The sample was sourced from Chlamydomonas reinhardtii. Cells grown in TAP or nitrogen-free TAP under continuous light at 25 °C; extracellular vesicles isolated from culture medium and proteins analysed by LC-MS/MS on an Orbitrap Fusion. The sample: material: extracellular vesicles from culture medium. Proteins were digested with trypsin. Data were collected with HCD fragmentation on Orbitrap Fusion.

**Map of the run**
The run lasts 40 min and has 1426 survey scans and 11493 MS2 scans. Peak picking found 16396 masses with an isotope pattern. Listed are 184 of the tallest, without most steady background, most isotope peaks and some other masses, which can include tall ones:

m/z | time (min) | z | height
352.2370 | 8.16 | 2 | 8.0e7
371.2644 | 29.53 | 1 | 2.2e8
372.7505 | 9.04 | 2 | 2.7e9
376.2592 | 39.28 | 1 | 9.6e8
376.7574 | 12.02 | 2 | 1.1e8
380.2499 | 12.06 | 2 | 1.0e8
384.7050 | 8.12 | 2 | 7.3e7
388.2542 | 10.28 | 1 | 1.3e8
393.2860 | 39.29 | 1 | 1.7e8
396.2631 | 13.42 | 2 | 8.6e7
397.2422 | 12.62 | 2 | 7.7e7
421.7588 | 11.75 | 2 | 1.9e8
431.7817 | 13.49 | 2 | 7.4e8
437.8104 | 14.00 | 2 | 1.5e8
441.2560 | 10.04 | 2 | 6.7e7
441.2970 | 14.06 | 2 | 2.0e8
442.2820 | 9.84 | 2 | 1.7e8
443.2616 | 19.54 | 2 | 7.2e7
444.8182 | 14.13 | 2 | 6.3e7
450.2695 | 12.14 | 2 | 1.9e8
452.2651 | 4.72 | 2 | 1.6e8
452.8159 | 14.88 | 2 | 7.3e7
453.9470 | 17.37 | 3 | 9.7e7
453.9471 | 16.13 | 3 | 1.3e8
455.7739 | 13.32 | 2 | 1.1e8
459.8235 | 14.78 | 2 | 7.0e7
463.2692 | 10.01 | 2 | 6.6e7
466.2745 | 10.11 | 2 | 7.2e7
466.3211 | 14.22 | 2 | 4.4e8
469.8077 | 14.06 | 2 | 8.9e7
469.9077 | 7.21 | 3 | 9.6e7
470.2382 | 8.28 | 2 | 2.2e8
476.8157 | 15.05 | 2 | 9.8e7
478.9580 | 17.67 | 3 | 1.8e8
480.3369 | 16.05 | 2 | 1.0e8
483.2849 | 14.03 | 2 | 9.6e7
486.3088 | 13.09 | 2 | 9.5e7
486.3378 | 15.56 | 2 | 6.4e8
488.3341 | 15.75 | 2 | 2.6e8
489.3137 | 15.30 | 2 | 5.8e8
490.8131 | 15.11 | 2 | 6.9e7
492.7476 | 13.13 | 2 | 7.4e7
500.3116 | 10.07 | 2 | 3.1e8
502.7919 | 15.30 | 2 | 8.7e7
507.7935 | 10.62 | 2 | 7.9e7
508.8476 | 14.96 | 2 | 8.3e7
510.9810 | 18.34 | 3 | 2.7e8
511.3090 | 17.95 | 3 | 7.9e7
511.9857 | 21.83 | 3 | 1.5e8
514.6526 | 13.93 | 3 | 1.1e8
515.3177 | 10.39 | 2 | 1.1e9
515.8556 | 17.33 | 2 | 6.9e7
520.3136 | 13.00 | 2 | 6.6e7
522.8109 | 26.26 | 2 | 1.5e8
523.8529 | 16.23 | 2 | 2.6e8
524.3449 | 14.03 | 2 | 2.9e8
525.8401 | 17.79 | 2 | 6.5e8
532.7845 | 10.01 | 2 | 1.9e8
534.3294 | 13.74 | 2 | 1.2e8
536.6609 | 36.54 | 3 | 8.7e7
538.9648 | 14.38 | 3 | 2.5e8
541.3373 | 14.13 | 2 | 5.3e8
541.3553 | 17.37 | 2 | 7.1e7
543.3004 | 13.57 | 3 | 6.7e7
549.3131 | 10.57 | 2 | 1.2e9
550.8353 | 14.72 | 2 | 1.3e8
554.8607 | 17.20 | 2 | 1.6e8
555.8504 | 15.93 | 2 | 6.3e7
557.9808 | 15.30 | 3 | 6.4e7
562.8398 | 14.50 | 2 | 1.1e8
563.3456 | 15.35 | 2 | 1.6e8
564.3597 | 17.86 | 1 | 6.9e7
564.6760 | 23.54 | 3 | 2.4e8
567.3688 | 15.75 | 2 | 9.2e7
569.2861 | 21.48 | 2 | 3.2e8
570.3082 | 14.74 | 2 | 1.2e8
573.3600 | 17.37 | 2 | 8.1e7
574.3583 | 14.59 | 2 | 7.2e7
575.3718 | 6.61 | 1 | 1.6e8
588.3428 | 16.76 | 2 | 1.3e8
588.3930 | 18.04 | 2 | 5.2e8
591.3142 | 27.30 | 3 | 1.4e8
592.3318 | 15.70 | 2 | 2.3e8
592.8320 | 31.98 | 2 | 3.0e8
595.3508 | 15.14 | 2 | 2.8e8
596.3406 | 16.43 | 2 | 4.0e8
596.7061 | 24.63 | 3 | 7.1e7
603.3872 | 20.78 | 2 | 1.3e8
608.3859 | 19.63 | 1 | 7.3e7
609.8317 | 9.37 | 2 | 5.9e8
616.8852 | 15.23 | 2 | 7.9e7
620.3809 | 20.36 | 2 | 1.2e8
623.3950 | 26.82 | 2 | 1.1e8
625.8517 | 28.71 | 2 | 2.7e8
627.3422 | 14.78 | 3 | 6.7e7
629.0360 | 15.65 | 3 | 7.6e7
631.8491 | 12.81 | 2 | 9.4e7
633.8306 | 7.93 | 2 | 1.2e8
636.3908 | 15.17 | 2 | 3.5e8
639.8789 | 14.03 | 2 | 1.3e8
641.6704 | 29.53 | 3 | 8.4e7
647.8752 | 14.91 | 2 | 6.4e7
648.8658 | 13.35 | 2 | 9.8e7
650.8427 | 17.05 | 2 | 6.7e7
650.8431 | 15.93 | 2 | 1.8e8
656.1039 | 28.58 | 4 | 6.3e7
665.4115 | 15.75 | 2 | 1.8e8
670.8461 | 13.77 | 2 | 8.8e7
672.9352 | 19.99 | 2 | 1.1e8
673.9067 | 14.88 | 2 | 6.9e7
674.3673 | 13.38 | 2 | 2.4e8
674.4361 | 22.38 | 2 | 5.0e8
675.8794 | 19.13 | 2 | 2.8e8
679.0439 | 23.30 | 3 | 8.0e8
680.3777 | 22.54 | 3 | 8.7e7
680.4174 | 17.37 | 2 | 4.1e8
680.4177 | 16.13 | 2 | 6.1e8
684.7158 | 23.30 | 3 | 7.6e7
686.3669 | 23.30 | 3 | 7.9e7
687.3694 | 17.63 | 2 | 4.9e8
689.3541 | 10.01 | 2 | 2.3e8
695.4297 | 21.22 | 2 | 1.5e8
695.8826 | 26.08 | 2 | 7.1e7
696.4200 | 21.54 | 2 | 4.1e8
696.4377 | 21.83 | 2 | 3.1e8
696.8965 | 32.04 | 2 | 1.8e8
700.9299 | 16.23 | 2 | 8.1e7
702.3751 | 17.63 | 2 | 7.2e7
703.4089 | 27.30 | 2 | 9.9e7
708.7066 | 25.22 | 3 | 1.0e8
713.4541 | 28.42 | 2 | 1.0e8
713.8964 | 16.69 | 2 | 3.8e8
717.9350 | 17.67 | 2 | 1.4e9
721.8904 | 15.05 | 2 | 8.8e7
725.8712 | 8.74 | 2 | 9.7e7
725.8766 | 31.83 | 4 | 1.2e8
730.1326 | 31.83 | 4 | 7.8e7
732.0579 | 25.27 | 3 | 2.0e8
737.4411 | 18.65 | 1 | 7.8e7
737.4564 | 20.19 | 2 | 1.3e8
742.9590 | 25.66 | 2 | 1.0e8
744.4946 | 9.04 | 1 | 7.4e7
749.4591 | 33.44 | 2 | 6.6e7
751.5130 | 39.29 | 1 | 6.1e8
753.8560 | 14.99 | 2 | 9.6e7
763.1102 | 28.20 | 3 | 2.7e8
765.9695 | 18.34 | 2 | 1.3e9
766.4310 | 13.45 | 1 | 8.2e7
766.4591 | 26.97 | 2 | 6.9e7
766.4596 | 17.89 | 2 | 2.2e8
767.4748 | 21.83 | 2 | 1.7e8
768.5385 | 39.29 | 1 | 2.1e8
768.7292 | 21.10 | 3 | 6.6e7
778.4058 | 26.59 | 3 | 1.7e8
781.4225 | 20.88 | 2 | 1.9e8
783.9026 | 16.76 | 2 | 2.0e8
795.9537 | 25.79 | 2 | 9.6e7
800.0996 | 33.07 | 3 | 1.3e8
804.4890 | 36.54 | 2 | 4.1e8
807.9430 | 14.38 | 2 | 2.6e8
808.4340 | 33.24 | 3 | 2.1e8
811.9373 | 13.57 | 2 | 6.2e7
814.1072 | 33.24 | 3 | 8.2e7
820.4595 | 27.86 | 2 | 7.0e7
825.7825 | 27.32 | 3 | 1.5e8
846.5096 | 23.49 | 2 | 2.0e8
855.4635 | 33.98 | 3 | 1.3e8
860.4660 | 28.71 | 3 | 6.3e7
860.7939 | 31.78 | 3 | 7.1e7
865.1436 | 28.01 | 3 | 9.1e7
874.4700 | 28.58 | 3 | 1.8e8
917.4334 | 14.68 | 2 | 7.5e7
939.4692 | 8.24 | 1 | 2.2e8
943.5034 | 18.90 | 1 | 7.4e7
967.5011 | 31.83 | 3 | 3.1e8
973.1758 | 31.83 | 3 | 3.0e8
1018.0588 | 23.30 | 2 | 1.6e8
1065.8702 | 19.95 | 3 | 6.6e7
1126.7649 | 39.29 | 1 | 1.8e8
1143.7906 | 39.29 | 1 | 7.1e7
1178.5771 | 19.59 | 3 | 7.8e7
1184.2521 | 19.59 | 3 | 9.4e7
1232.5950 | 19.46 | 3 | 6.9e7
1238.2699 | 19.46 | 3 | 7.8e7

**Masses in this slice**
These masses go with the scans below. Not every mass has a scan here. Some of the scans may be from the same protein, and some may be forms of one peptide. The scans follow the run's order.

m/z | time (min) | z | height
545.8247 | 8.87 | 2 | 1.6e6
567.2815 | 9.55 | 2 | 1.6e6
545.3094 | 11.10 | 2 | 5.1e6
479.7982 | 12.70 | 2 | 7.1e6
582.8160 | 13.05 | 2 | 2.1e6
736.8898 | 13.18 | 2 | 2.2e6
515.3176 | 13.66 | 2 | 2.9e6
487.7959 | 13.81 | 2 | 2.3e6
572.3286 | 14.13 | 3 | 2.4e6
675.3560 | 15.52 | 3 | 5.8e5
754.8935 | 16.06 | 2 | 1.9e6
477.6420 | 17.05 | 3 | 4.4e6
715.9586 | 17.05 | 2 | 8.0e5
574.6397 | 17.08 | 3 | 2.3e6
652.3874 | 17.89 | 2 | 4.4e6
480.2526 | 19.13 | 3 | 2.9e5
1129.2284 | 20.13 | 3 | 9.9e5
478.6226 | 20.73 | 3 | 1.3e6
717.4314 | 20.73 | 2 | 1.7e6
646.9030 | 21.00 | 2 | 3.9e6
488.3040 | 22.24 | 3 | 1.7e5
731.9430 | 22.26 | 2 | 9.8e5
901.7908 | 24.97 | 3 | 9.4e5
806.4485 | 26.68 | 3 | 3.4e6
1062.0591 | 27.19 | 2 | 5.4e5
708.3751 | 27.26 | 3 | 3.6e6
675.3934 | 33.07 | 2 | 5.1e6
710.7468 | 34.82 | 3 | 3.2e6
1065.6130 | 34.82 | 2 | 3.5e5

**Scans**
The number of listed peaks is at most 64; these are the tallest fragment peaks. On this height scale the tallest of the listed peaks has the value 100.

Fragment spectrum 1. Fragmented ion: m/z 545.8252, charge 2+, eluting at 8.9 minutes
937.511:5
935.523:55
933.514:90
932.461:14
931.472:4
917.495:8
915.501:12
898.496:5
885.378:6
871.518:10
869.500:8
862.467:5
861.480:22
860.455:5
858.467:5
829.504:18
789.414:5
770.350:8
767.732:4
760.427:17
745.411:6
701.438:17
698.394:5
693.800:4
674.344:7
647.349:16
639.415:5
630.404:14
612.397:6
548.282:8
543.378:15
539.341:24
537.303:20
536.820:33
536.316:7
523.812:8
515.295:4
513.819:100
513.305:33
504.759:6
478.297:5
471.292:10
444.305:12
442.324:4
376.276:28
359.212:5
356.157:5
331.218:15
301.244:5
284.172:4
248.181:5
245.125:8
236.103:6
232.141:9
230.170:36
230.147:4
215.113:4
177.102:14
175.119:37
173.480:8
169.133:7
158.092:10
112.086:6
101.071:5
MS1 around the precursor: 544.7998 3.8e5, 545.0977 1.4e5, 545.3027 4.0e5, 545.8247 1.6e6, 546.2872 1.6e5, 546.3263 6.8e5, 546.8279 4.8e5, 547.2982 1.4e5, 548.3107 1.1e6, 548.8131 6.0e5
Possible peptides:
1) (+229.16)-TIVSAQSR (0.99)
Assigned peaks: 175.119 -> y1; 548.282 -> y5; 647.349 -> y6; 760.427 -> y7; 331.218 -> b1; 444.305 -> b2; 543.378 -> b3; 630.404 -> b4; 701.438 -> b5; 829.504 -> b6; 158.092 -> y1-NH3; 245.125 -> y2-NH3; 612.397 -> b4-H2O; 536.820 -> p-H2O^2; 537.303 -> p-NH3^2; 101.071 -> immonium Q; 112.086 -> immonium R-NH3; 230.170 -> whole tag

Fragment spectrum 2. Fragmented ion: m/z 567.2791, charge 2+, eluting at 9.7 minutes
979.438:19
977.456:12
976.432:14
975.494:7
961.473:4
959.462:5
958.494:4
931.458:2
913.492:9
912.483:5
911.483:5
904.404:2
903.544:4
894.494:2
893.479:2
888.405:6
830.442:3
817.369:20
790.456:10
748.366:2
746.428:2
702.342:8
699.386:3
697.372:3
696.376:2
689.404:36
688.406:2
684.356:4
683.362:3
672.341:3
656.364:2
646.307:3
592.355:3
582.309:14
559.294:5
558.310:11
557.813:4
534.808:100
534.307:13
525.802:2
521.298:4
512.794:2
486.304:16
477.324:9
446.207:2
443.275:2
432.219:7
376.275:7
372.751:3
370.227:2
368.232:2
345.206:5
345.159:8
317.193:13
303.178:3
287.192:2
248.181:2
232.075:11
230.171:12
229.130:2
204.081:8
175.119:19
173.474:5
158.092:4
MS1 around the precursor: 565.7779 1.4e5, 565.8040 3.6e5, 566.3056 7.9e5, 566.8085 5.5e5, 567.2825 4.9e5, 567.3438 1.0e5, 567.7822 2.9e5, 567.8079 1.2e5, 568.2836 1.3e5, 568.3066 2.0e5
Possible peptides:
1) (+229.16)-GWNDDAAR (0.70)
Assigned peaks: 175.119 -> y1; 317.193 -> y3; 432.219 -> y4; 287.192 -> b1; 702.342 -> b4; 817.369 -> b5; 888.405 -> b6; 158.092 -> y1-NH3; 229.130 -> y2-NH3; 230.171 -> whole tag

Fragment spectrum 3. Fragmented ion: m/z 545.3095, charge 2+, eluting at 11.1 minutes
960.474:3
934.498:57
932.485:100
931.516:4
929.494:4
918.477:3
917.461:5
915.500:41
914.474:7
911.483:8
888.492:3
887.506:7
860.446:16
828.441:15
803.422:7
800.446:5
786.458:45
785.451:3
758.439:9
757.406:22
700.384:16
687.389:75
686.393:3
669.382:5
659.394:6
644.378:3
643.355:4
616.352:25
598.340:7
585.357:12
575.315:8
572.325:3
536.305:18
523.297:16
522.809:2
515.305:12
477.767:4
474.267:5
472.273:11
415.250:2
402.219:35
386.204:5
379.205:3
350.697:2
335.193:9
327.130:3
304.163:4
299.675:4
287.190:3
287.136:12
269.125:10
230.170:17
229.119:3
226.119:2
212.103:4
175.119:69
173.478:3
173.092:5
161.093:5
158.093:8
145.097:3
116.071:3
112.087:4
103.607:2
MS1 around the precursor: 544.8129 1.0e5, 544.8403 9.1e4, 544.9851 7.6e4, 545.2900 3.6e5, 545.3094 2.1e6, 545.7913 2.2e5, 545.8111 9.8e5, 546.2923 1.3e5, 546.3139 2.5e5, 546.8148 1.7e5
Possible peptides:
1) (+229.16)-GDITAVER (0.99)
Assigned peaks: 175.119 -> y1; 304.163 -> y2; 474.267 -> y4; 575.315 -> y5; 803.422 -> y7; 287.190 -> b1; 402.219 -> b2; 515.305 -> b3; 616.352 -> b4; 687.389 -> b5; 786.458 -> b6; 915.500 -> b7; 158.093 -> y1-NH3; 287.136 -> y2-NH3; 386.204 -> y3-NH3; 598.340 -> b4-H2O; 669.382 -> b5-H2O; 659.394 -> a5; 887.506 -> a7; 536.305 -> p-H2O^2; 145.097 -> TA-CO internal; 173.092 -> TA internal; 229.119 -> DI internal; 112.087 -> immonium R-NH3; 230.170 -> whole tag

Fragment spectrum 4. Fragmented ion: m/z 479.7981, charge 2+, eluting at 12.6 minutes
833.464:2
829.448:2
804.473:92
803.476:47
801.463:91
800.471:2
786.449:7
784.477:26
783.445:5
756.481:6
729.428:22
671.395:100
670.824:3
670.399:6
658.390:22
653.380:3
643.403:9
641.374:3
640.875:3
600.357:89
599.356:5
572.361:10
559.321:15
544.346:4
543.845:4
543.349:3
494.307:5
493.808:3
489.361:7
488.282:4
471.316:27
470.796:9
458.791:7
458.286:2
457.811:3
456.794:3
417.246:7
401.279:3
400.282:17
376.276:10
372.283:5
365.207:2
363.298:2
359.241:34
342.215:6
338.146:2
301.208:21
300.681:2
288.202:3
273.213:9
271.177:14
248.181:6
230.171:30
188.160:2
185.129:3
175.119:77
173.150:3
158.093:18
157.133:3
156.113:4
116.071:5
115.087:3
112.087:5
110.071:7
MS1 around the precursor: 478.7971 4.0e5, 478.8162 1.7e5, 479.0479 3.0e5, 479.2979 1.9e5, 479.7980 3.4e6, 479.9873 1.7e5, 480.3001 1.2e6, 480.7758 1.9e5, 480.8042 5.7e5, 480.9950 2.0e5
Possible peptides:
1) (+229.16)-AVAEALR (0.90)
Assigned peaks: 175.119 -> y1; 288.202 -> y2; 359.241 -> y3; 488.282 -> y4; 559.321 -> y5; 658.390 -> y6; 301.208 -> b1; 471.316 -> b3; 600.357 -> b4; 671.395 -> b5; 784.477 -> b6; 158.093 -> y1-NH3; 271.177 -> y2-NH3; 342.215 -> y3-NH3; 653.380 -> b5-H2O; 273.213 -> a1; 372.283 -> a2; 572.361 -> a4; 643.403 -> a5; 756.481 -> a6; 470.796 -> p-H2O^2; 157.133 -> AL-CO internal; 185.129 -> AL internal; 112.087 -> immonium R-NH3; 230.171 -> whole tag

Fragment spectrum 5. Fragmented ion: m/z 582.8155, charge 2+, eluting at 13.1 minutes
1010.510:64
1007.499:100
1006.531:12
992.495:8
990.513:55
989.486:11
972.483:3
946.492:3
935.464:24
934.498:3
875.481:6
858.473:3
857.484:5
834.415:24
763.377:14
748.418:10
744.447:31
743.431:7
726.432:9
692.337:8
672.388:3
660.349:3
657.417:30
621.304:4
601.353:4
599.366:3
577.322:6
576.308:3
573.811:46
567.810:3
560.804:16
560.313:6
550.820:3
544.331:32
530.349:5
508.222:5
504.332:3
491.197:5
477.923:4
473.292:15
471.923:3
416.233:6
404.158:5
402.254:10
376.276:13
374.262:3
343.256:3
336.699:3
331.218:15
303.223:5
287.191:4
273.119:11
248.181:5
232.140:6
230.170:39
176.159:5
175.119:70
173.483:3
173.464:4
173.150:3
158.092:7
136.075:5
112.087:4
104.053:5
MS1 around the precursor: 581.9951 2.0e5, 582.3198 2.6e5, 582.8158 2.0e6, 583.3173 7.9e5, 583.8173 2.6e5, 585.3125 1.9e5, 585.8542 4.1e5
Possible peptides:
1) (+229.16)-TAAALSMDR (0.99)
Assigned peaks: 175.119 -> y1; 508.222 -> y4; 621.304 -> y5; 692.337 -> y6; 763.377 -> y7; 834.415 -> y8; 331.218 -> b1; 402.254 -> b2; 473.292 -> b3; 544.331 -> b4; 657.417 -> b5; 744.447 -> b6; 875.481 -> b7; 990.513 -> b8; 158.092 -> y1-NH3; 273.119 -> y2-NH3; 404.158 -> y3-NH3; 491.197 -> y4-NH3; 726.432 -> b6-H2O; 857.484 -> b7-H2O; 303.223 -> a1; 374.262 -> a2; 573.811 -> p-H2O^2; 104.053 -> immonium M; 112.087 -> immonium R-NH3; 230.170 -> whole tag

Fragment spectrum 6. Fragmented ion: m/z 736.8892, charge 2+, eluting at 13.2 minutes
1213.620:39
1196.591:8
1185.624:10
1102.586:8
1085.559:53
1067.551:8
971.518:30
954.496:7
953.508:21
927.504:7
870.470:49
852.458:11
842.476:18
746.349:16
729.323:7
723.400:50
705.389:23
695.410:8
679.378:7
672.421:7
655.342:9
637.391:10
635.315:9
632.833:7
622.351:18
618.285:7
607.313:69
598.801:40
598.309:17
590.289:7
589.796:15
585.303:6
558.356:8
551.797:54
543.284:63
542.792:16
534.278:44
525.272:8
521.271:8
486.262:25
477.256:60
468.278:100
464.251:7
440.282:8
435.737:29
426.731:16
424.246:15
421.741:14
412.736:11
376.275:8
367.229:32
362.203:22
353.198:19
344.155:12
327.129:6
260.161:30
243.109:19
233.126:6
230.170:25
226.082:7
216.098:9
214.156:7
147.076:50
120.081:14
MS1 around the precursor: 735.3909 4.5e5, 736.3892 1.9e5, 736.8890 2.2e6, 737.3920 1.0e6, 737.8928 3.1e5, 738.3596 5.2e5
Possible peptides:
1) (+229.16)-HTPGTFTNQIQ (0.99)
Assigned peaks: 147.076 -> y1; 260.161 -> y2; 367.229 -> b1; 468.278 -> b2; 622.351 -> b4; 723.400 -> b5; 362.203 -> b5^2; 870.470 -> b6; 435.737 -> b6^2; 971.518 -> b7; 486.262 -> b7^2; 1085.559 -> b8; 543.284 -> b8^2; 1213.620 -> b9; 607.313 -> b9^2; 585.303 -> y5-H2O; 705.389 -> b5-H2O; 353.198 -> b5-H2O^2; 852.458 -> b6-H2O; 426.731 -> b6-H2O^2; 953.508 -> b7-H2O; 477.256 -> b7-H2O^2; 1067.551 -> b8-H2O; 534.278 -> b8-H2O^2; 1196.591 -> b9-NH3; 598.309 -> b9-H2O^2; 598.801 -> b9-NH3^2; 655.342 -> b10-NH3^2; 440.282 -> a2; 695.410 -> a5; 842.476 -> a6; 1185.624 -> a9; 216.098 -> TN internal; 243.109 -> NQ internal; 344.155 -> TNQ internal; 618.285 -> PGTFTN internal; 120.081 -> immonium F; 230.170 -> whole tag

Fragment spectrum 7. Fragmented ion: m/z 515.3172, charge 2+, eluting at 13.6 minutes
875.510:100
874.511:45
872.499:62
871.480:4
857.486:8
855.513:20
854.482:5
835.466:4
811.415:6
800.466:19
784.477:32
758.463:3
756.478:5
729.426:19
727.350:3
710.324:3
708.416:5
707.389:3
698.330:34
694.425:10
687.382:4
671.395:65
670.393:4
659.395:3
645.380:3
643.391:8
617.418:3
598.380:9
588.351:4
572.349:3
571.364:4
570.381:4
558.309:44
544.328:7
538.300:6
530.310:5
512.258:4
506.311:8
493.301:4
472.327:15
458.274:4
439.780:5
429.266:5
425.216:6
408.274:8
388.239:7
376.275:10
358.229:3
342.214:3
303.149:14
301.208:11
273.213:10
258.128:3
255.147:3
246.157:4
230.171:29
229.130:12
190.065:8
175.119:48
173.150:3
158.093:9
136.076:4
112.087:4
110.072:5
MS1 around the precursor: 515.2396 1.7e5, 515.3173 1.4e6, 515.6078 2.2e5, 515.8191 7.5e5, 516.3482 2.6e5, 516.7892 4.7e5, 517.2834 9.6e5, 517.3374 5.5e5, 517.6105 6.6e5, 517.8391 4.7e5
Possible peptides:
1) (+229.16)-AGAELIAR (0.98)
Assigned peaks: 175.119 -> y1; 246.157 -> y2; 472.327 -> y4; 729.426 -> y7; 301.208 -> b1; 358.229 -> b2; 429.266 -> b3; 558.309 -> b4; 671.395 -> b5; 784.477 -> b6; 855.513 -> b7; 158.093 -> y1-NH3; 229.130 -> y2-NH3; 342.214 -> y3-NH3; 273.213 -> a1; 756.478 -> a6; 506.311 -> p-H2O^2; 112.087 -> immonium R-NH3; 230.171 -> whole tag

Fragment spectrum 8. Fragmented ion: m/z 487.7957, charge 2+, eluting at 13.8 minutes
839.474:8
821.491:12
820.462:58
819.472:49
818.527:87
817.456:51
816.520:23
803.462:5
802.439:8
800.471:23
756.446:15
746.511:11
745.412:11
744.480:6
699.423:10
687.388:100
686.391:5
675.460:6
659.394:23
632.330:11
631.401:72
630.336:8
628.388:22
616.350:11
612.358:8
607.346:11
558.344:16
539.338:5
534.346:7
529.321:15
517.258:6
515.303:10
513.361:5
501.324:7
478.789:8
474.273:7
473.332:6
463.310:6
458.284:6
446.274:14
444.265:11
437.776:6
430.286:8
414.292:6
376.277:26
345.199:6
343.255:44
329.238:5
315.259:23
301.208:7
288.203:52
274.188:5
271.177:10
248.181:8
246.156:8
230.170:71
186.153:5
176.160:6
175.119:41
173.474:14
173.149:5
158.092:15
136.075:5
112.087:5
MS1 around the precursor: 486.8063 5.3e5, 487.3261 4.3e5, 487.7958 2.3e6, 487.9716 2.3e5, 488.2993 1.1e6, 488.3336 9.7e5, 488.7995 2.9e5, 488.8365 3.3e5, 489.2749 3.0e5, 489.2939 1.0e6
Possible peptides:
1) (+229.16)-LSAGELR (0.70)
Assigned peaks: 175.119 -> y1; 288.203 -> y2; 474.273 -> y4; 632.330 -> y6; 343.255 -> b1; 430.286 -> b2; 501.324 -> b3; 558.344 -> b4; 687.388 -> b5; 800.471 -> b6; 158.092 -> y1-NH3; 271.177 -> y2-NH3; 315.259 -> a1; 473.332 -> a3; 659.394 -> a5; 478.789 -> p-H2O^2; 112.087 -> immonium R-NH3; 230.170 -> whole tag

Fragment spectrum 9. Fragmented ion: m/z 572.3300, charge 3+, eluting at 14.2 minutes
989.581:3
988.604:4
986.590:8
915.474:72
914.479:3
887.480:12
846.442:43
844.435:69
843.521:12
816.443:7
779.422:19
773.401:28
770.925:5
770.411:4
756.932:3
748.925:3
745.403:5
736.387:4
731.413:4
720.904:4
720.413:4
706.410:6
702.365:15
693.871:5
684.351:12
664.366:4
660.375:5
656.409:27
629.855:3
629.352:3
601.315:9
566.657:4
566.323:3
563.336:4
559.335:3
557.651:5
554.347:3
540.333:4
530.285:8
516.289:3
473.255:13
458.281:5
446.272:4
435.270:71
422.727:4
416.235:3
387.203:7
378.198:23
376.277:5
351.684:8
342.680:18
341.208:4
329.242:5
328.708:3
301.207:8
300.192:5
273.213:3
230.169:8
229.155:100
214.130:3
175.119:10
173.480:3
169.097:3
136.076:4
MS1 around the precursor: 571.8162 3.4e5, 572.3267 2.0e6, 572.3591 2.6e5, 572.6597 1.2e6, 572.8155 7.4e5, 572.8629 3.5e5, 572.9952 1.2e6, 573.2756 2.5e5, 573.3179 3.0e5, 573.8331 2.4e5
Possible peptides:
1) (+229.16)-VETTADGRPLGITR (0.99)
Assigned peaks: 175.119 -> y1; 446.272 -> y4; 656.409 -> y6; 328.708 -> y6^2; 435.270 -> y8^2; 629.352 -> y12^2; 693.871 -> y13^2; 329.242 -> b1; 458.281 -> b2; 559.335 -> b3; 660.375 -> b4; 731.413 -> b5; 846.442 -> b6; 530.285 -> b8^2; 720.413 -> b12^2; 770.925 -> b13^2; 566.323 -> p-H2O^3; 566.657 -> p-NH3^3; 230.169 -> whole tag; 629.855 -> y12^2 iso1

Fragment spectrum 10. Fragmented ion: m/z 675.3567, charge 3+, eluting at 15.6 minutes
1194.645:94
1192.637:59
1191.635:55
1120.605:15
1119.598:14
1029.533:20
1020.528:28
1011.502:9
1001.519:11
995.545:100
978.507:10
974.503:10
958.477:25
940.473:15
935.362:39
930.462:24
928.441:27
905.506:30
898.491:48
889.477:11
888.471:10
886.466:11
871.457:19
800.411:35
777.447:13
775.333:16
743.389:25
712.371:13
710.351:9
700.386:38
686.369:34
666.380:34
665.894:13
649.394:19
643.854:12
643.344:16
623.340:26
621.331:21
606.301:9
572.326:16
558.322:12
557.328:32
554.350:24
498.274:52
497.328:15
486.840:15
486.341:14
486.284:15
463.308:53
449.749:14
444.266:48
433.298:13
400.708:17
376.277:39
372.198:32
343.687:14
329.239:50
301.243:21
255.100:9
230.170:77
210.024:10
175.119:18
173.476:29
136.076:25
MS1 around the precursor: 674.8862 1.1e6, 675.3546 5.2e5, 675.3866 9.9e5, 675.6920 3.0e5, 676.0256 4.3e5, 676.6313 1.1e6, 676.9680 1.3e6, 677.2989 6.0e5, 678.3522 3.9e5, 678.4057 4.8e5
Possible peptides:
1) (+229.16)-GAGAAEGGASAPPTFAGIHR (0.99)
Assigned peaks: 175.119 -> y1; 700.386 -> y6; 898.491 -> y8; 449.749 -> y8^2; 995.545 -> y9; 498.274 -> y9^2; 486.284 -> b4; 557.328 -> b5; 686.369 -> b6; 743.389 -> b7; 800.411 -> b8; 871.457 -> b9; 958.477 -> b10; 1029.533 -> b11; 978.507 -> y9-NH3; 940.473 -> b10-H2O; 1011.502 -> b11-H2O; 1001.519 -> a11; 230.170 -> whole tag

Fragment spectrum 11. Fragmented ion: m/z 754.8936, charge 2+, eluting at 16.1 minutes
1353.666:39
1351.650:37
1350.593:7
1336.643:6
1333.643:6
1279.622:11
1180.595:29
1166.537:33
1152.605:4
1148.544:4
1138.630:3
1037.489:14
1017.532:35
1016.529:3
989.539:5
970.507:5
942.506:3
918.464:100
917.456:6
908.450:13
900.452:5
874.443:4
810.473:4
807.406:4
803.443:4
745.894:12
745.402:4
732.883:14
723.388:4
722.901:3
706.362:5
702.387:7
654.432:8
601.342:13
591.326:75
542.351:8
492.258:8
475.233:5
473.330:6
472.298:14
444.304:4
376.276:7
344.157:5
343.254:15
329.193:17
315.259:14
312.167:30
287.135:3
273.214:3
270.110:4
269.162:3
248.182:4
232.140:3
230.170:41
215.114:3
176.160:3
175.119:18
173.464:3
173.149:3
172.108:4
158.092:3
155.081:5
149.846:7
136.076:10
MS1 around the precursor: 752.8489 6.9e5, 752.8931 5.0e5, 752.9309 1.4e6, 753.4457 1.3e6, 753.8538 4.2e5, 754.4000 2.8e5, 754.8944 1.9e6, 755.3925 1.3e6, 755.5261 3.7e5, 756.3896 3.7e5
Possible peptides:
1) (+229.16)-IEETTDVYPGR (0.99)
Assigned peaks: 175.119 -> y1; 232.140 -> y2; 329.193 -> y3; 492.258 -> y4; 591.326 -> y5; 807.406 -> y7; 908.450 -> y8; 1037.489 -> y9; 1166.537 -> y10; 343.254 -> b1; 472.298 -> b2; 601.342 -> b3; 702.387 -> b4; 803.443 -> b5; 918.464 -> b6; 1017.532 -> b7; 1180.595 -> b8; 158.092 -> y1-NH3; 215.114 -> y2-NH3; 312.167 -> y3-NH3; 475.233 -> y4-NH3; 900.452 -> b6-H2O; 315.259 -> a1; 444.304 -> a2; 989.539 -> a7; 1152.605 -> a8; 745.894 -> p-H2O^2; 155.081 -> PG internal; 136.076 -> immonium Y; 230.170 -> whole tag

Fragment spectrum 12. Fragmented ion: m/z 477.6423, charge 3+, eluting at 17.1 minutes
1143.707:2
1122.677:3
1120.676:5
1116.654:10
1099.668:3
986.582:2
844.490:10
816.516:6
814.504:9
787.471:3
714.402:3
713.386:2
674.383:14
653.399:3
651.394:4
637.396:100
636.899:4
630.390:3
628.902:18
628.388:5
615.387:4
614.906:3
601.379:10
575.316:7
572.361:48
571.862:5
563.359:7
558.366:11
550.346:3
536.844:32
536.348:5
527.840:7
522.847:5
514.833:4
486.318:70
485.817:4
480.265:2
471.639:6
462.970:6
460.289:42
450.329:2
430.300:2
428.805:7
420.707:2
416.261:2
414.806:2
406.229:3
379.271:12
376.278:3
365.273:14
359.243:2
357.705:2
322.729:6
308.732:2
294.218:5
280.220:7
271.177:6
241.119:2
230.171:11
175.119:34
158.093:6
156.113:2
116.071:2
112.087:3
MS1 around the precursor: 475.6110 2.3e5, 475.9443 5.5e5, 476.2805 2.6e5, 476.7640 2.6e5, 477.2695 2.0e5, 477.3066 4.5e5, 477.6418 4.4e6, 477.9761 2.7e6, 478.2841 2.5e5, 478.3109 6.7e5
Possible peptides:
1) (+229.16)-K(+229.16)GIVDTALR (0.99)
Assigned peaks: 175.119 -> y1; 359.243 -> y3; 460.289 -> y4; 575.316 -> y5; 674.383 -> y6; 787.471 -> y7; 844.490 -> y8; 294.218 -> b1^2; 322.729 -> b2^2; 379.271 -> b3^2; 428.805 -> b4^2; 486.318 -> b5^2; 536.844 -> b6^2; 1143.707 -> b7; 572.361 -> b7^2; 628.902 -> b8^2; 158.093 -> y1-NH3; 271.177 -> y2-NH3; 527.840 -> b6-H2O^2; 563.359 -> b7-H2O^2; 471.639 -> p-H2O^3; 112.087 -> immonium R-NH3; 230.171 -> whole tag

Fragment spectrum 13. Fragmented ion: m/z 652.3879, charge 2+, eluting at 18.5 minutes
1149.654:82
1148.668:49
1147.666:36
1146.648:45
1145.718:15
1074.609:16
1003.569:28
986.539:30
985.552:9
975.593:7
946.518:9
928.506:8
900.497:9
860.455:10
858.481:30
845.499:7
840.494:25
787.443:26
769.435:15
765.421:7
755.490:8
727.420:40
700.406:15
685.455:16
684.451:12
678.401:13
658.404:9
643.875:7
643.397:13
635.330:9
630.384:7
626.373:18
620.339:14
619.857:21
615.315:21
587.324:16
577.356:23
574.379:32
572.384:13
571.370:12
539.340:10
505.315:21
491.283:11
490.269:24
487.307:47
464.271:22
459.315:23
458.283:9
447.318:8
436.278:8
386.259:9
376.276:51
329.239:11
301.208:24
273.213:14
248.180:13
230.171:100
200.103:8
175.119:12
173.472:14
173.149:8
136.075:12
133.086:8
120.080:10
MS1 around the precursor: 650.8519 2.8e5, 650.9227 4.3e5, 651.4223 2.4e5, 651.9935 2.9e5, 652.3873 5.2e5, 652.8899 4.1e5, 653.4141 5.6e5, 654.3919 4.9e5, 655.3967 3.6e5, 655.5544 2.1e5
Possible peptides:
1) (+229.16)-AYITSYK(+229.16) (0.99)
Assigned peaks: 376.276 -> y1; 539.340 -> y2; 626.373 -> y3; 727.420 -> y4; 1003.569 -> y6; 301.208 -> b1; 464.271 -> b2; 577.356 -> b3; 678.401 -> b4; 928.506 -> b6; 985.552 -> y6-H2O; 986.539 -> y6-NH3; 273.213 -> a1; 436.278 -> a2; 643.875 -> p-NH3^2; 136.075 -> immonium Y; 230.171 -> whole tag

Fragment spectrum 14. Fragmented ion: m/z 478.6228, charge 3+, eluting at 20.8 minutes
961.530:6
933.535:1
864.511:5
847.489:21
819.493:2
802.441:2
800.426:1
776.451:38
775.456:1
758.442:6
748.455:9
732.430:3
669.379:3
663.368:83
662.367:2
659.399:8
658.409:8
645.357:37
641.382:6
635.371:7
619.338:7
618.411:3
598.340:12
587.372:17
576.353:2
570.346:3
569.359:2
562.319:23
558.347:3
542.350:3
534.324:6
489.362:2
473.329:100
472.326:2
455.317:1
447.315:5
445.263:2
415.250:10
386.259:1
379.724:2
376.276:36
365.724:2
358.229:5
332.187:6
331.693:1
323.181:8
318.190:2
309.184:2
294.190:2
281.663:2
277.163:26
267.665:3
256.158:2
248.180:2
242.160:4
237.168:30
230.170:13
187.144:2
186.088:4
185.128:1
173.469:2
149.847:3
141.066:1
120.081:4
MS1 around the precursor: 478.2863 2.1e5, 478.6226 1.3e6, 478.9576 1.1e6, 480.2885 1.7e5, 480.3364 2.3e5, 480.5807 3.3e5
Possible peptides:
1) (+229.16)-QGFTLANPK(+229.16) (0.99)
Assigned peaks: 376.276 -> y1; 473.329 -> y2; 237.168 -> y2^2; 587.372 -> y3; 294.190 -> y3^2; 658.409 -> y4; 358.229 -> b1; 415.250 -> b2; 562.319 -> b3; 663.368 -> b4; 776.451 -> b5; 847.489 -> b6; 961.530 -> b7; 455.317 -> y2-H2O; 569.359 -> y3-H2O; 570.346 -> y3-NH3; 641.382 -> y4-NH3; 645.357 -> b4-H2O; 758.442 -> b5-H2O; 534.324 -> a3; 635.371 -> a4; 748.455 -> a5; 819.493 -> a6; 933.535 -> a7; 185.128 -> LA internal; 186.088 -> AN internal; 120.081 -> immonium F; 230.170 -> whole tag

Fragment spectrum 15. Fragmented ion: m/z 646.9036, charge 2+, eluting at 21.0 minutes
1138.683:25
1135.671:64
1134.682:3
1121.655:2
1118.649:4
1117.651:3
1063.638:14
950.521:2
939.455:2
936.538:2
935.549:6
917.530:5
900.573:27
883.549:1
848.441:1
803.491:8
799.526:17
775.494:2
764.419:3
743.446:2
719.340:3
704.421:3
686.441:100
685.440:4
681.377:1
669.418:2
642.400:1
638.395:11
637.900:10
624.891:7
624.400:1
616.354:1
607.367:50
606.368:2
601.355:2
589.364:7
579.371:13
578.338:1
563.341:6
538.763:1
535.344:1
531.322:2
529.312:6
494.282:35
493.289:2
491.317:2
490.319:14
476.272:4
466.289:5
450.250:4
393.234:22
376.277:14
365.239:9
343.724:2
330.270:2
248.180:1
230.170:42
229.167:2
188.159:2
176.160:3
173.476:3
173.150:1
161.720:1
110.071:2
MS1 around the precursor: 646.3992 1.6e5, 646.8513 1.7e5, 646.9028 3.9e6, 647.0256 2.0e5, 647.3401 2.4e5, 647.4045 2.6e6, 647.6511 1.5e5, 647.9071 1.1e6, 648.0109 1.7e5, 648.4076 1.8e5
Possible peptides:
1) (+229.16)-YTLPVNK(+229.16) (0.98)
Assigned peaks: 376.277 -> y1; 490.319 -> y2; 686.441 -> y4; 343.724 -> y4^2; 799.526 -> y5; 900.573 -> y6; 393.234 -> b1; 494.282 -> b2; 607.367 -> b3; 704.421 -> b4; 803.491 -> b5; 917.530 -> b6; 669.418 -> y4-NH3; 883.549 -> y6-NH3; 476.272 -> b2-H2O; 365.239 -> a1; 466.289 -> a2; 579.371 -> a3; 775.494 -> a5; 637.900 -> p-H2O^2; 638.395 -> p-NH3^2; 230.170 -> whole tag

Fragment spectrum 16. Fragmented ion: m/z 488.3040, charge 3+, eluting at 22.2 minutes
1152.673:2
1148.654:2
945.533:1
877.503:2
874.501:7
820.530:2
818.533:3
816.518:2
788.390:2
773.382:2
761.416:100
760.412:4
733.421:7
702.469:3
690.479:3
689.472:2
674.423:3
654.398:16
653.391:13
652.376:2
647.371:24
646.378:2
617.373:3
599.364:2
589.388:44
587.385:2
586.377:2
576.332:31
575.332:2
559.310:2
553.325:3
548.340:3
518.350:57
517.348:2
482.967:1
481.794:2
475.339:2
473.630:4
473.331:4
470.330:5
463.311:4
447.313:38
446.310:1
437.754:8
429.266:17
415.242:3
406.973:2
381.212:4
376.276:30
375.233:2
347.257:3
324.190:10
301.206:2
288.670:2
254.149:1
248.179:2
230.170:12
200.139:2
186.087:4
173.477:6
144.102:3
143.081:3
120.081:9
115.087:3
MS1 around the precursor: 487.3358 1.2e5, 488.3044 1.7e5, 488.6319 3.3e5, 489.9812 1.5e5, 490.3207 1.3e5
Possible peptides:
1) (+229.16)-AQFANIAAAK(+229.16) (0.90)
Assigned peaks: 376.276 -> y1; 447.313 -> y2; 518.350 -> y3; 589.388 -> y4; 702.469 -> y5; 816.518 -> y6; 301.206 -> b1; 429.266 -> b2; 576.332 -> b3; 647.371 -> b4; 761.416 -> b5; 874.501 -> b6; 945.533 -> b7; 559.310 -> b3-NH3; 548.340 -> a3; 733.421 -> a5; 115.087 -> AA-CO internal; 143.081 -> AA internal; 186.087 -> AN internal; 120.081 -> immonium F; 230.170 -> whole tag

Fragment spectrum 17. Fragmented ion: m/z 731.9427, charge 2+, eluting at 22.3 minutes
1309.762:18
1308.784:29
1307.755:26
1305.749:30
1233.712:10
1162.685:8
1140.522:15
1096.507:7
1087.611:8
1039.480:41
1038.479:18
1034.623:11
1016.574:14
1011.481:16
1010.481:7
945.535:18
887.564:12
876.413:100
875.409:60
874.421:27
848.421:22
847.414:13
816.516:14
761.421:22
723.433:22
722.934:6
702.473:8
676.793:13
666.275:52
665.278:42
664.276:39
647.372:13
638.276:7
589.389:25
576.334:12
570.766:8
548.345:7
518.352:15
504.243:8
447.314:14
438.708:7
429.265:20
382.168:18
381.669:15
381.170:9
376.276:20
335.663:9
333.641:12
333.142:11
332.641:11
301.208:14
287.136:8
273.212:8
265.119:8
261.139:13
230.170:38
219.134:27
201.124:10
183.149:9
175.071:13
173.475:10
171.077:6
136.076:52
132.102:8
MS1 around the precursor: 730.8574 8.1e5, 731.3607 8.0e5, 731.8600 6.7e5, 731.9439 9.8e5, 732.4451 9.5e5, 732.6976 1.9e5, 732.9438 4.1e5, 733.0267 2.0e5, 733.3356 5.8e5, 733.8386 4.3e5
The same neutral mass as scan 16, at another charge and at about the same time. The peaks in common include that scan's b5, b7, y1, y2, y3, y4, y5 and y6.
Possible peptides:
1) (+229.16)-AQFANIAAAK(+229.16) (0.99)
Assigned peaks: 376.276 -> y1; 447.314 -> y2; 518.352 -> y3; 589.389 -> y4; 702.473 -> y5; 816.516 -> y6; 1034.623 -> y8; 1162.685 -> y9; 301.208 -> b1; 429.265 -> b2; 576.334 -> b3; 647.372 -> b4; 761.421 -> b5; 945.535 -> b7; 1016.574 -> b8; 1087.611 -> b9; 273.212 -> a1; 548.345 -> a3; 722.934 -> p-H2O^2; 723.433 -> p-NH3^2; 230.170 -> whole tag

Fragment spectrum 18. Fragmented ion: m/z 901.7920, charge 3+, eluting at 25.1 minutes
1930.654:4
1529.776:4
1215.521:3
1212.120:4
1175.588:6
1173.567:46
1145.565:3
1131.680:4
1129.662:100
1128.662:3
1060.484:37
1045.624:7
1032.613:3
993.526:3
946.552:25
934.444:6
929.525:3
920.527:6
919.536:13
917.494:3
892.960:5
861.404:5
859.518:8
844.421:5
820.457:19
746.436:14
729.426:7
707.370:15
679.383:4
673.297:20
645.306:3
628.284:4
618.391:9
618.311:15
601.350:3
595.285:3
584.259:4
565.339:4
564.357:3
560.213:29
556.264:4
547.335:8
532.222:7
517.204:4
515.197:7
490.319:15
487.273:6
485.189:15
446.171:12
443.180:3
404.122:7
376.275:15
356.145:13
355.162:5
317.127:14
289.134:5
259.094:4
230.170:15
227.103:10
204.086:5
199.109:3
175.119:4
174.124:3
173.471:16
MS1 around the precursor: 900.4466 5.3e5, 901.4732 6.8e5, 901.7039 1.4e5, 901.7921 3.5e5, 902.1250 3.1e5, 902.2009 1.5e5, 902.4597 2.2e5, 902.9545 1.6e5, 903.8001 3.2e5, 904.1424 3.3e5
Possible peptides:
1) (+229.16)-AGEMPETDLPEEEVSLQQNK(+229.16) selected as M+1 (0.99)
Assigned peaks: 376.275 -> y1; 490.319 -> y2; 746.436 -> y4; 859.518 -> y5; 946.552 -> y6; 1045.624 -> y7; 487.273 -> b3; 618.311 -> b4; 1060.484 -> b8; 1173.567 -> b9; 601.350 -> y3-NH3; 929.525 -> y6-NH3; 1145.565 -> a9; 356.145 -> PEE internal; 443.180 -> PETD internal; 485.189 -> PEEE internal; 556.264 -> PETDL internal; 584.259 -> PEEEV internal; 230.170 -> whole tag

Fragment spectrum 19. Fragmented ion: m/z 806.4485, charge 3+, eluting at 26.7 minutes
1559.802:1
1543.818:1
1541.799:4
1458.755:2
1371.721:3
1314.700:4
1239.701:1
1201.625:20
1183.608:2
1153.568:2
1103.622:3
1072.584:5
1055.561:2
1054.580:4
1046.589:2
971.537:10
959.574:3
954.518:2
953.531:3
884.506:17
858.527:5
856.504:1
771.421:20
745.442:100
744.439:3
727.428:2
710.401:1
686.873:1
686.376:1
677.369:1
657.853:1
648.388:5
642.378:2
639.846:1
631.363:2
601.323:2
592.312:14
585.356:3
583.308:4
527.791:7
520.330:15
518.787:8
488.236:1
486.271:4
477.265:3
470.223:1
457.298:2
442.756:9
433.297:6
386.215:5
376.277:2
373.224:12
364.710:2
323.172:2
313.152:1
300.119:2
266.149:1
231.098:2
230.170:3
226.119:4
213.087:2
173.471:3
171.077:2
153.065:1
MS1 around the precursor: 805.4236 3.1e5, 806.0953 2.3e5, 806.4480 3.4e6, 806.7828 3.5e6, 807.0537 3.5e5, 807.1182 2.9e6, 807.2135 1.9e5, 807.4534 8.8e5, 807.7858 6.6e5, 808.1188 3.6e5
Possible peptides:
1) (+229.16)-LNQGELSTELGSTIPQSGK(+229.16) (0.99)
Assigned peaks: 376.277 -> y1; 433.297 -> y2; 520.330 -> y3; 648.388 -> y4; 745.442 -> y5; 373.224 -> y5^2; 858.527 -> y6; 959.574 -> y7; 1103.622 -> y9; 457.298 -> b2; 585.356 -> b3; 642.378 -> b4; 771.421 -> b5; 884.506 -> b6; 971.537 -> b7; 1072.584 -> b8; 1201.625 -> b9; 1314.700 -> b10; 1371.721 -> b11; 1458.755 -> b12; 1559.802 -> b13; 631.363 -> y4-NH3; 727.428 -> y5-H2O; 364.710 -> y5-NH3^2; 953.531 -> b7-H2O; 954.518 -> b7-NH3; 1054.580 -> b8-H2O; 1055.561 -> b8-NH3; 1183.608 -> b9-H2O; 1541.799 -> b13-H2O; 856.504 -> a6; 213.087 -> TE-H2O internal; 226.119 -> PQ internal; 231.098 -> TE internal; 313.152 -> PQS internal; 230.170 -> whole tag

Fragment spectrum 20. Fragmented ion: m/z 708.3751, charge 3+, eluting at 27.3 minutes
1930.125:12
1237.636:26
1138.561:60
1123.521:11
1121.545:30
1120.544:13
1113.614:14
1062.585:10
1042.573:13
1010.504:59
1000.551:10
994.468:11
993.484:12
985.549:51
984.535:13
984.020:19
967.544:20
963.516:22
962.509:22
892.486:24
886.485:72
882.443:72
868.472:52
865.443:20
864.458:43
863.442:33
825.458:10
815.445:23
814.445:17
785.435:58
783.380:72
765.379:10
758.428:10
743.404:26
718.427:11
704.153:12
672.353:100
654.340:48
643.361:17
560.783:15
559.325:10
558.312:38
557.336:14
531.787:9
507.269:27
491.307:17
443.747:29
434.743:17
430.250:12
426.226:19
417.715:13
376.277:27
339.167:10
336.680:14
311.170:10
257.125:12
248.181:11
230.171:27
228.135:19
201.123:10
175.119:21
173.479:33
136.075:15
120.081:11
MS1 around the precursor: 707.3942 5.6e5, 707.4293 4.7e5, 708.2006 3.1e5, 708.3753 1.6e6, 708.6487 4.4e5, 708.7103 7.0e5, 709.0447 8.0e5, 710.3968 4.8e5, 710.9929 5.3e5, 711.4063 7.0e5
Possible peptides:
1) (+229.16)-EAQNLTVQQVEFFNAR (0.99)
Assigned peaks: 175.119 -> y1; 507.269 -> y4; 654.340 -> y5; 783.380 -> y6; 882.443 -> y7; 1010.504 -> y8; 1138.561 -> y9; 1237.636 -> y10; 430.250 -> b2; 558.312 -> b3; 672.353 -> b4; 785.435 -> b5; 886.485 -> b6; 985.549 -> b7; 1113.614 -> b8; 765.379 -> y6-H2O; 993.484 -> y8-NH3; 1120.544 -> y9-H2O; 1121.545 -> y9-NH3; 560.783 -> y9-H2O^2; 868.472 -> b6-H2O; 967.544 -> b7-H2O; 201.123 -> TV internal; 228.135 -> NL internal; 257.125 -> QQ internal; 120.081 -> immonium F; 230.171 -> whole tag

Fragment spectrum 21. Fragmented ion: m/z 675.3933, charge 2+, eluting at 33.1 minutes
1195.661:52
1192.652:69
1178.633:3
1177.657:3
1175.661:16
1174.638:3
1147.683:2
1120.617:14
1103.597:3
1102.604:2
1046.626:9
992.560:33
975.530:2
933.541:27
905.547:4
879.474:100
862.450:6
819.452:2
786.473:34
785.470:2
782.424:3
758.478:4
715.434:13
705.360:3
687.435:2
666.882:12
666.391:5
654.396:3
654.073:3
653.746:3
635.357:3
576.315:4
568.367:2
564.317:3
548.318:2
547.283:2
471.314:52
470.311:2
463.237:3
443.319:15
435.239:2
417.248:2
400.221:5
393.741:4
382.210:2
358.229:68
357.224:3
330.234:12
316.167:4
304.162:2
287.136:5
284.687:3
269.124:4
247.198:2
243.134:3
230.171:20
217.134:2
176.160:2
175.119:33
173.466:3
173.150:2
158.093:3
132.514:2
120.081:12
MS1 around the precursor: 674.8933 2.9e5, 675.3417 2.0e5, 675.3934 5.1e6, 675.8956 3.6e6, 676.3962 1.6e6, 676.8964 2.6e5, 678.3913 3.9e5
Possible peptides:
1) (+229.16)-QIPFAFLER (0.99)
Assigned peaks: 175.119 -> y1; 304.162 -> y2; 417.248 -> y3; 564.317 -> y4; 635.357 -> y5; 782.424 -> y6; 879.474 -> y7; 992.560 -> y8; 358.229 -> b1; 471.314 -> b2; 568.367 -> b3; 715.434 -> b4; 786.473 -> b5; 933.541 -> b6; 1046.626 -> b7; 1175.661 -> b8; 158.093 -> y1-NH3; 287.136 -> y2-NH3; 400.221 -> y3-NH3; 547.283 -> y4-NH3; 862.450 -> y7-NH3; 975.530 -> y8-NH3; 330.234 -> a1; 443.319 -> a2; 758.478 -> a5; 905.547 -> a6; 666.391 -> p-H2O^2; 666.882 -> p-NH3^2; 243.134 -> LE internal; 316.167 -> PFA internal; 463.237 -> PFAF internal; 705.360 -> PFAFLE internal; 120.081 -> immonium F; 230.171 -> whole tag

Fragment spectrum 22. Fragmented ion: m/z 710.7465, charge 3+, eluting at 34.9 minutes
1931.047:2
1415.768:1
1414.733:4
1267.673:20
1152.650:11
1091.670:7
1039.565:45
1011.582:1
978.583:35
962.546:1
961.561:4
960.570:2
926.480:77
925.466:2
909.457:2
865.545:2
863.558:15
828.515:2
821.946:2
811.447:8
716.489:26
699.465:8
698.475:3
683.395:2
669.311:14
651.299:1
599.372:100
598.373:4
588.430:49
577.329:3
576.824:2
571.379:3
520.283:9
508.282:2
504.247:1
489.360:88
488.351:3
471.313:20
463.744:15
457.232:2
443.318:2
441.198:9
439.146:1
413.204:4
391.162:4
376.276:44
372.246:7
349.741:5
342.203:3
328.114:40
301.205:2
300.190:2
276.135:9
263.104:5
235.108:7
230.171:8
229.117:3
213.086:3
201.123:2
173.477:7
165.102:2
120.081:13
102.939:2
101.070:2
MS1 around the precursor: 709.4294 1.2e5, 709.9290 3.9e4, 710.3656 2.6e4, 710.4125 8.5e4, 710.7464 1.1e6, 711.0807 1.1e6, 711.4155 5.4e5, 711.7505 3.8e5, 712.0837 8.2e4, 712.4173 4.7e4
Possible peptides:
1) (+229.16)-AAVQPDDLIDFQVLK(+229.16) (0.99)
Assigned peaks: 376.276 -> y1; 489.360 -> y2; 588.430 -> y3; 716.489 -> y4; 863.558 -> y5; 978.583 -> y6; 1091.670 -> y7; 301.205 -> b1; 372.246 -> b2; 471.313 -> b3; 599.372 -> b4; 811.447 -> b6; 926.480 -> b7; 1039.565 -> b8; 1152.650 -> b9; 1267.673 -> b10; 1414.733 -> b11; 698.475 -> y4-H2O; 699.465 -> y4-NH3; 960.570 -> y6-H2O; 961.561 -> y6-NH3; 821.946 -> y12-NH3^2; 909.457 -> b7-NH3; 443.318 -> a3; 571.379 -> a4; 201.123 -> DL-CO internal; 213.086 -> PD internal; 229.117 -> DL internal; 235.108 -> DF-CO internal; 263.104 -> DF internal; 276.135 -> FQ internal; 328.114 -> PDD internal; 342.203 -> DLI internal; 391.162 -> DFQ internal; 441.198 -> PDDL internal; 457.232 -> DDLI internal; 504.247 -> IDFQ internal; 669.311 -> PDDLID internal; 101.070 -> immonium Q; 120.081 -> immonium F; 230.171 -> whole tag

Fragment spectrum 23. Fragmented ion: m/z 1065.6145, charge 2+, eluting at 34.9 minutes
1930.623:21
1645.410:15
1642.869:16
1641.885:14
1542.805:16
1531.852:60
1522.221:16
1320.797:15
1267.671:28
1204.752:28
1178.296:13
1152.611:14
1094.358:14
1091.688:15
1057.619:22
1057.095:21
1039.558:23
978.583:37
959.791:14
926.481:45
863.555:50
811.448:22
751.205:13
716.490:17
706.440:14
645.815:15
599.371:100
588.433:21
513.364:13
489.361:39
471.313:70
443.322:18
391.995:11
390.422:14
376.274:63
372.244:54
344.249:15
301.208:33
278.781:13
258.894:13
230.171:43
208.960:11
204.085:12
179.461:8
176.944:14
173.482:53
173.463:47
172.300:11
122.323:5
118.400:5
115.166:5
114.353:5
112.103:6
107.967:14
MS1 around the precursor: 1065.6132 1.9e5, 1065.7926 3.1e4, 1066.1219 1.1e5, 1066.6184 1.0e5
Same neutral mass as scan 22, at another charge and at about the same time. Shared peaks include that scan's b8, b10, y1, y2, y3, y4, y5 and y6.
Possible peptides:
1) (+229.16)-AAVQPDDLIDFQVLK(+229.16) (0.99)
Assigned peaks: 376.274 -> y1; 489.361 -> y2; 588.433 -> y3; 716.490 -> y4; 863.555 -> y5; 978.583 -> y6; 1204.752 -> y8; 1531.852 -> y11; 301.208 -> b1; 372.244 -> b2; 471.313 -> b3; 599.371 -> b4; 811.448 -> b6; 926.481 -> b7; 1039.558 -> b8; 1267.671 -> b10; 1542.805 -> b12; 1641.885 -> b13; 1642.869 -> y12-NH3; 344.249 -> a2; 443.322 -> a3; 1057.095 -> p-NH3^2; 230.171 -> whole tag

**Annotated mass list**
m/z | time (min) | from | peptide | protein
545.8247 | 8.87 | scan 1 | (+229.16)-TIVSAQSR | rpoC2
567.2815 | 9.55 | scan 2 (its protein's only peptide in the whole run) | (+229.16)-GWNDDAAR (uncertain) | SRCR domain-containing protein (A0A2K3D963), if the peptide is right (rests on one peptide)
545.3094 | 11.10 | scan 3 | (+229.16)-GDITAVER | rpoC2
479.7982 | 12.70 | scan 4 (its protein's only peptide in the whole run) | (+229.16)-AVAEALR | Uncharacterized protein (A8JBX4) (rests on one peptide)
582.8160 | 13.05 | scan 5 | (+229.16)-TAAALSMDR | Uncharacterized protein (A8IT75)
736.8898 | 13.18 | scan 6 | (+229.16)-HTPGTFTNQIQ | CHLREDRAFT_126059
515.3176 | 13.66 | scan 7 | (+229.16)-AGAELIAR | NAD(P)-binding domain-containing protein (A0A2K3E0N9)
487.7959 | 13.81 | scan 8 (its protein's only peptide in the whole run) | (+229.16)-LSAGELR (uncertain) | UBC core domain-containing protein (A0A2K3DH96), if the peptide is right (rests on one peptide)
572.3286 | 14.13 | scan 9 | (+229.16)-VETTADGRPLGITR | Argonaute-like protein (A0A2K3CW87)
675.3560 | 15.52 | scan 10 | (+229.16)-GAGAAEGGASAPPTFAGIHR | Argonaute-like protein (A0A2K3CW87)
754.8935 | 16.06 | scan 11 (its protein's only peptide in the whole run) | (+229.16)-IEETTDVYPGR | Peptidase S1 domain-containing protein (A0A2K3CTJ8) (rests on one peptide)
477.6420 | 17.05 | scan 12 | (+229.16)-K(+229.16)GIVDTALR | rpoC2
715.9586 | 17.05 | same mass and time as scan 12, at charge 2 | (+229.16)-K(+229.16)GIVDTALR | rpoC2
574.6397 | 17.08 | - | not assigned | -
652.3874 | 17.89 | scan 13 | (+229.16)-AYITSYK(+229.16) | NAD(P)-binding domain-containing protein (A0A2K3E0N9)
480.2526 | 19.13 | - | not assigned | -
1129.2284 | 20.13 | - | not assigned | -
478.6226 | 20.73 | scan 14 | (+229.16)-QGFTLANPK(+229.16) | Bardet-biedl syndrome 7 protein (A0A2K3E7K9)
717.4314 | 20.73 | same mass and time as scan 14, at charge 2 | (+229.16)-QGFTLANPK(+229.16) | Bardet-biedl syndrome 7 protein (A0A2K3E7K9)
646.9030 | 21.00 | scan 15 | (+229.16)-YTLPVNK(+229.16) | rpoC2
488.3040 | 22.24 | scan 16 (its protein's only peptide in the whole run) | (+229.16)-AQFANIAAAK(+229.16) | T-complex protein 1 subunit gamma (A8II42) (rests on one peptide)
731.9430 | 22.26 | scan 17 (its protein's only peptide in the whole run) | (+229.16)-AQFANIAAAK(+229.16) | T-complex protein 1 subunit gamma (A8II42) (rests on one peptide)
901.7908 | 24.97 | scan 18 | (+229.16)-AGEMPETDLPEEEVSLQQNK(+229.16) selected as M+1 | rpoC2
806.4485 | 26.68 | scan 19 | (+229.16)-LNQGELSTELGSTIPQSGK(+229.16) | rpoC2
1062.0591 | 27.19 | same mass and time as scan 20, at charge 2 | (+229.16)-EAQNLTVQQVEFFNAR | rpoC2
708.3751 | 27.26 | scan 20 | (+229.16)-EAQNLTVQQVEFFNAR | rpoC2
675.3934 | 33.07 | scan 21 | (+229.16)-QIPFAFLER | Uncharacterized protein (A8IT75)
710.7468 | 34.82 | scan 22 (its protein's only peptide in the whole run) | (+229.16)-AAVQPDDLIDFQVLK(+229.16) | Coatomer subunit beta (A0A2K3DTG4) (rests on one peptide)
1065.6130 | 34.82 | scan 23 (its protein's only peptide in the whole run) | (+229.16)-AAVQPDDLIDFQVLK(+229.16) | Coatomer subunit beta (A0A2K3DTG4) (rests on one peptide)

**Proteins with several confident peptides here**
- Scans 1, 3, 12, 15, 18, 19 and 20: 7 peptides of DNA-directed RNA polymerase subunit beta'' (rpoC2, Q7PCJ6). These scans cover residues 192-199, 290-298, 340-347, 942-957, 2098-2116, 2737-2743 and 2871-2890 of its 3120 residues.
- Scans 5 and 21: 2 peptides of Uncharacterized protein (CHLRE_04g225900v5, A8IT75). These scans cover residues 73-81 and 96-104 of its 219 residues.
- Scans 7 and 13: 2 peptides of NAD(P)-binding domain-containing protein (CHLRE_02g083800v5, A0A2K3E0N9). These scans cover residues 175-189 of its 367 residues.
- Scans 9 and 10: 2 peptides of Argonaute-like protein (CHLRE_16g689647v5, A0A2K3CW87). These scans cover residues 111-124 and 1025-1044 of its 1053 residues.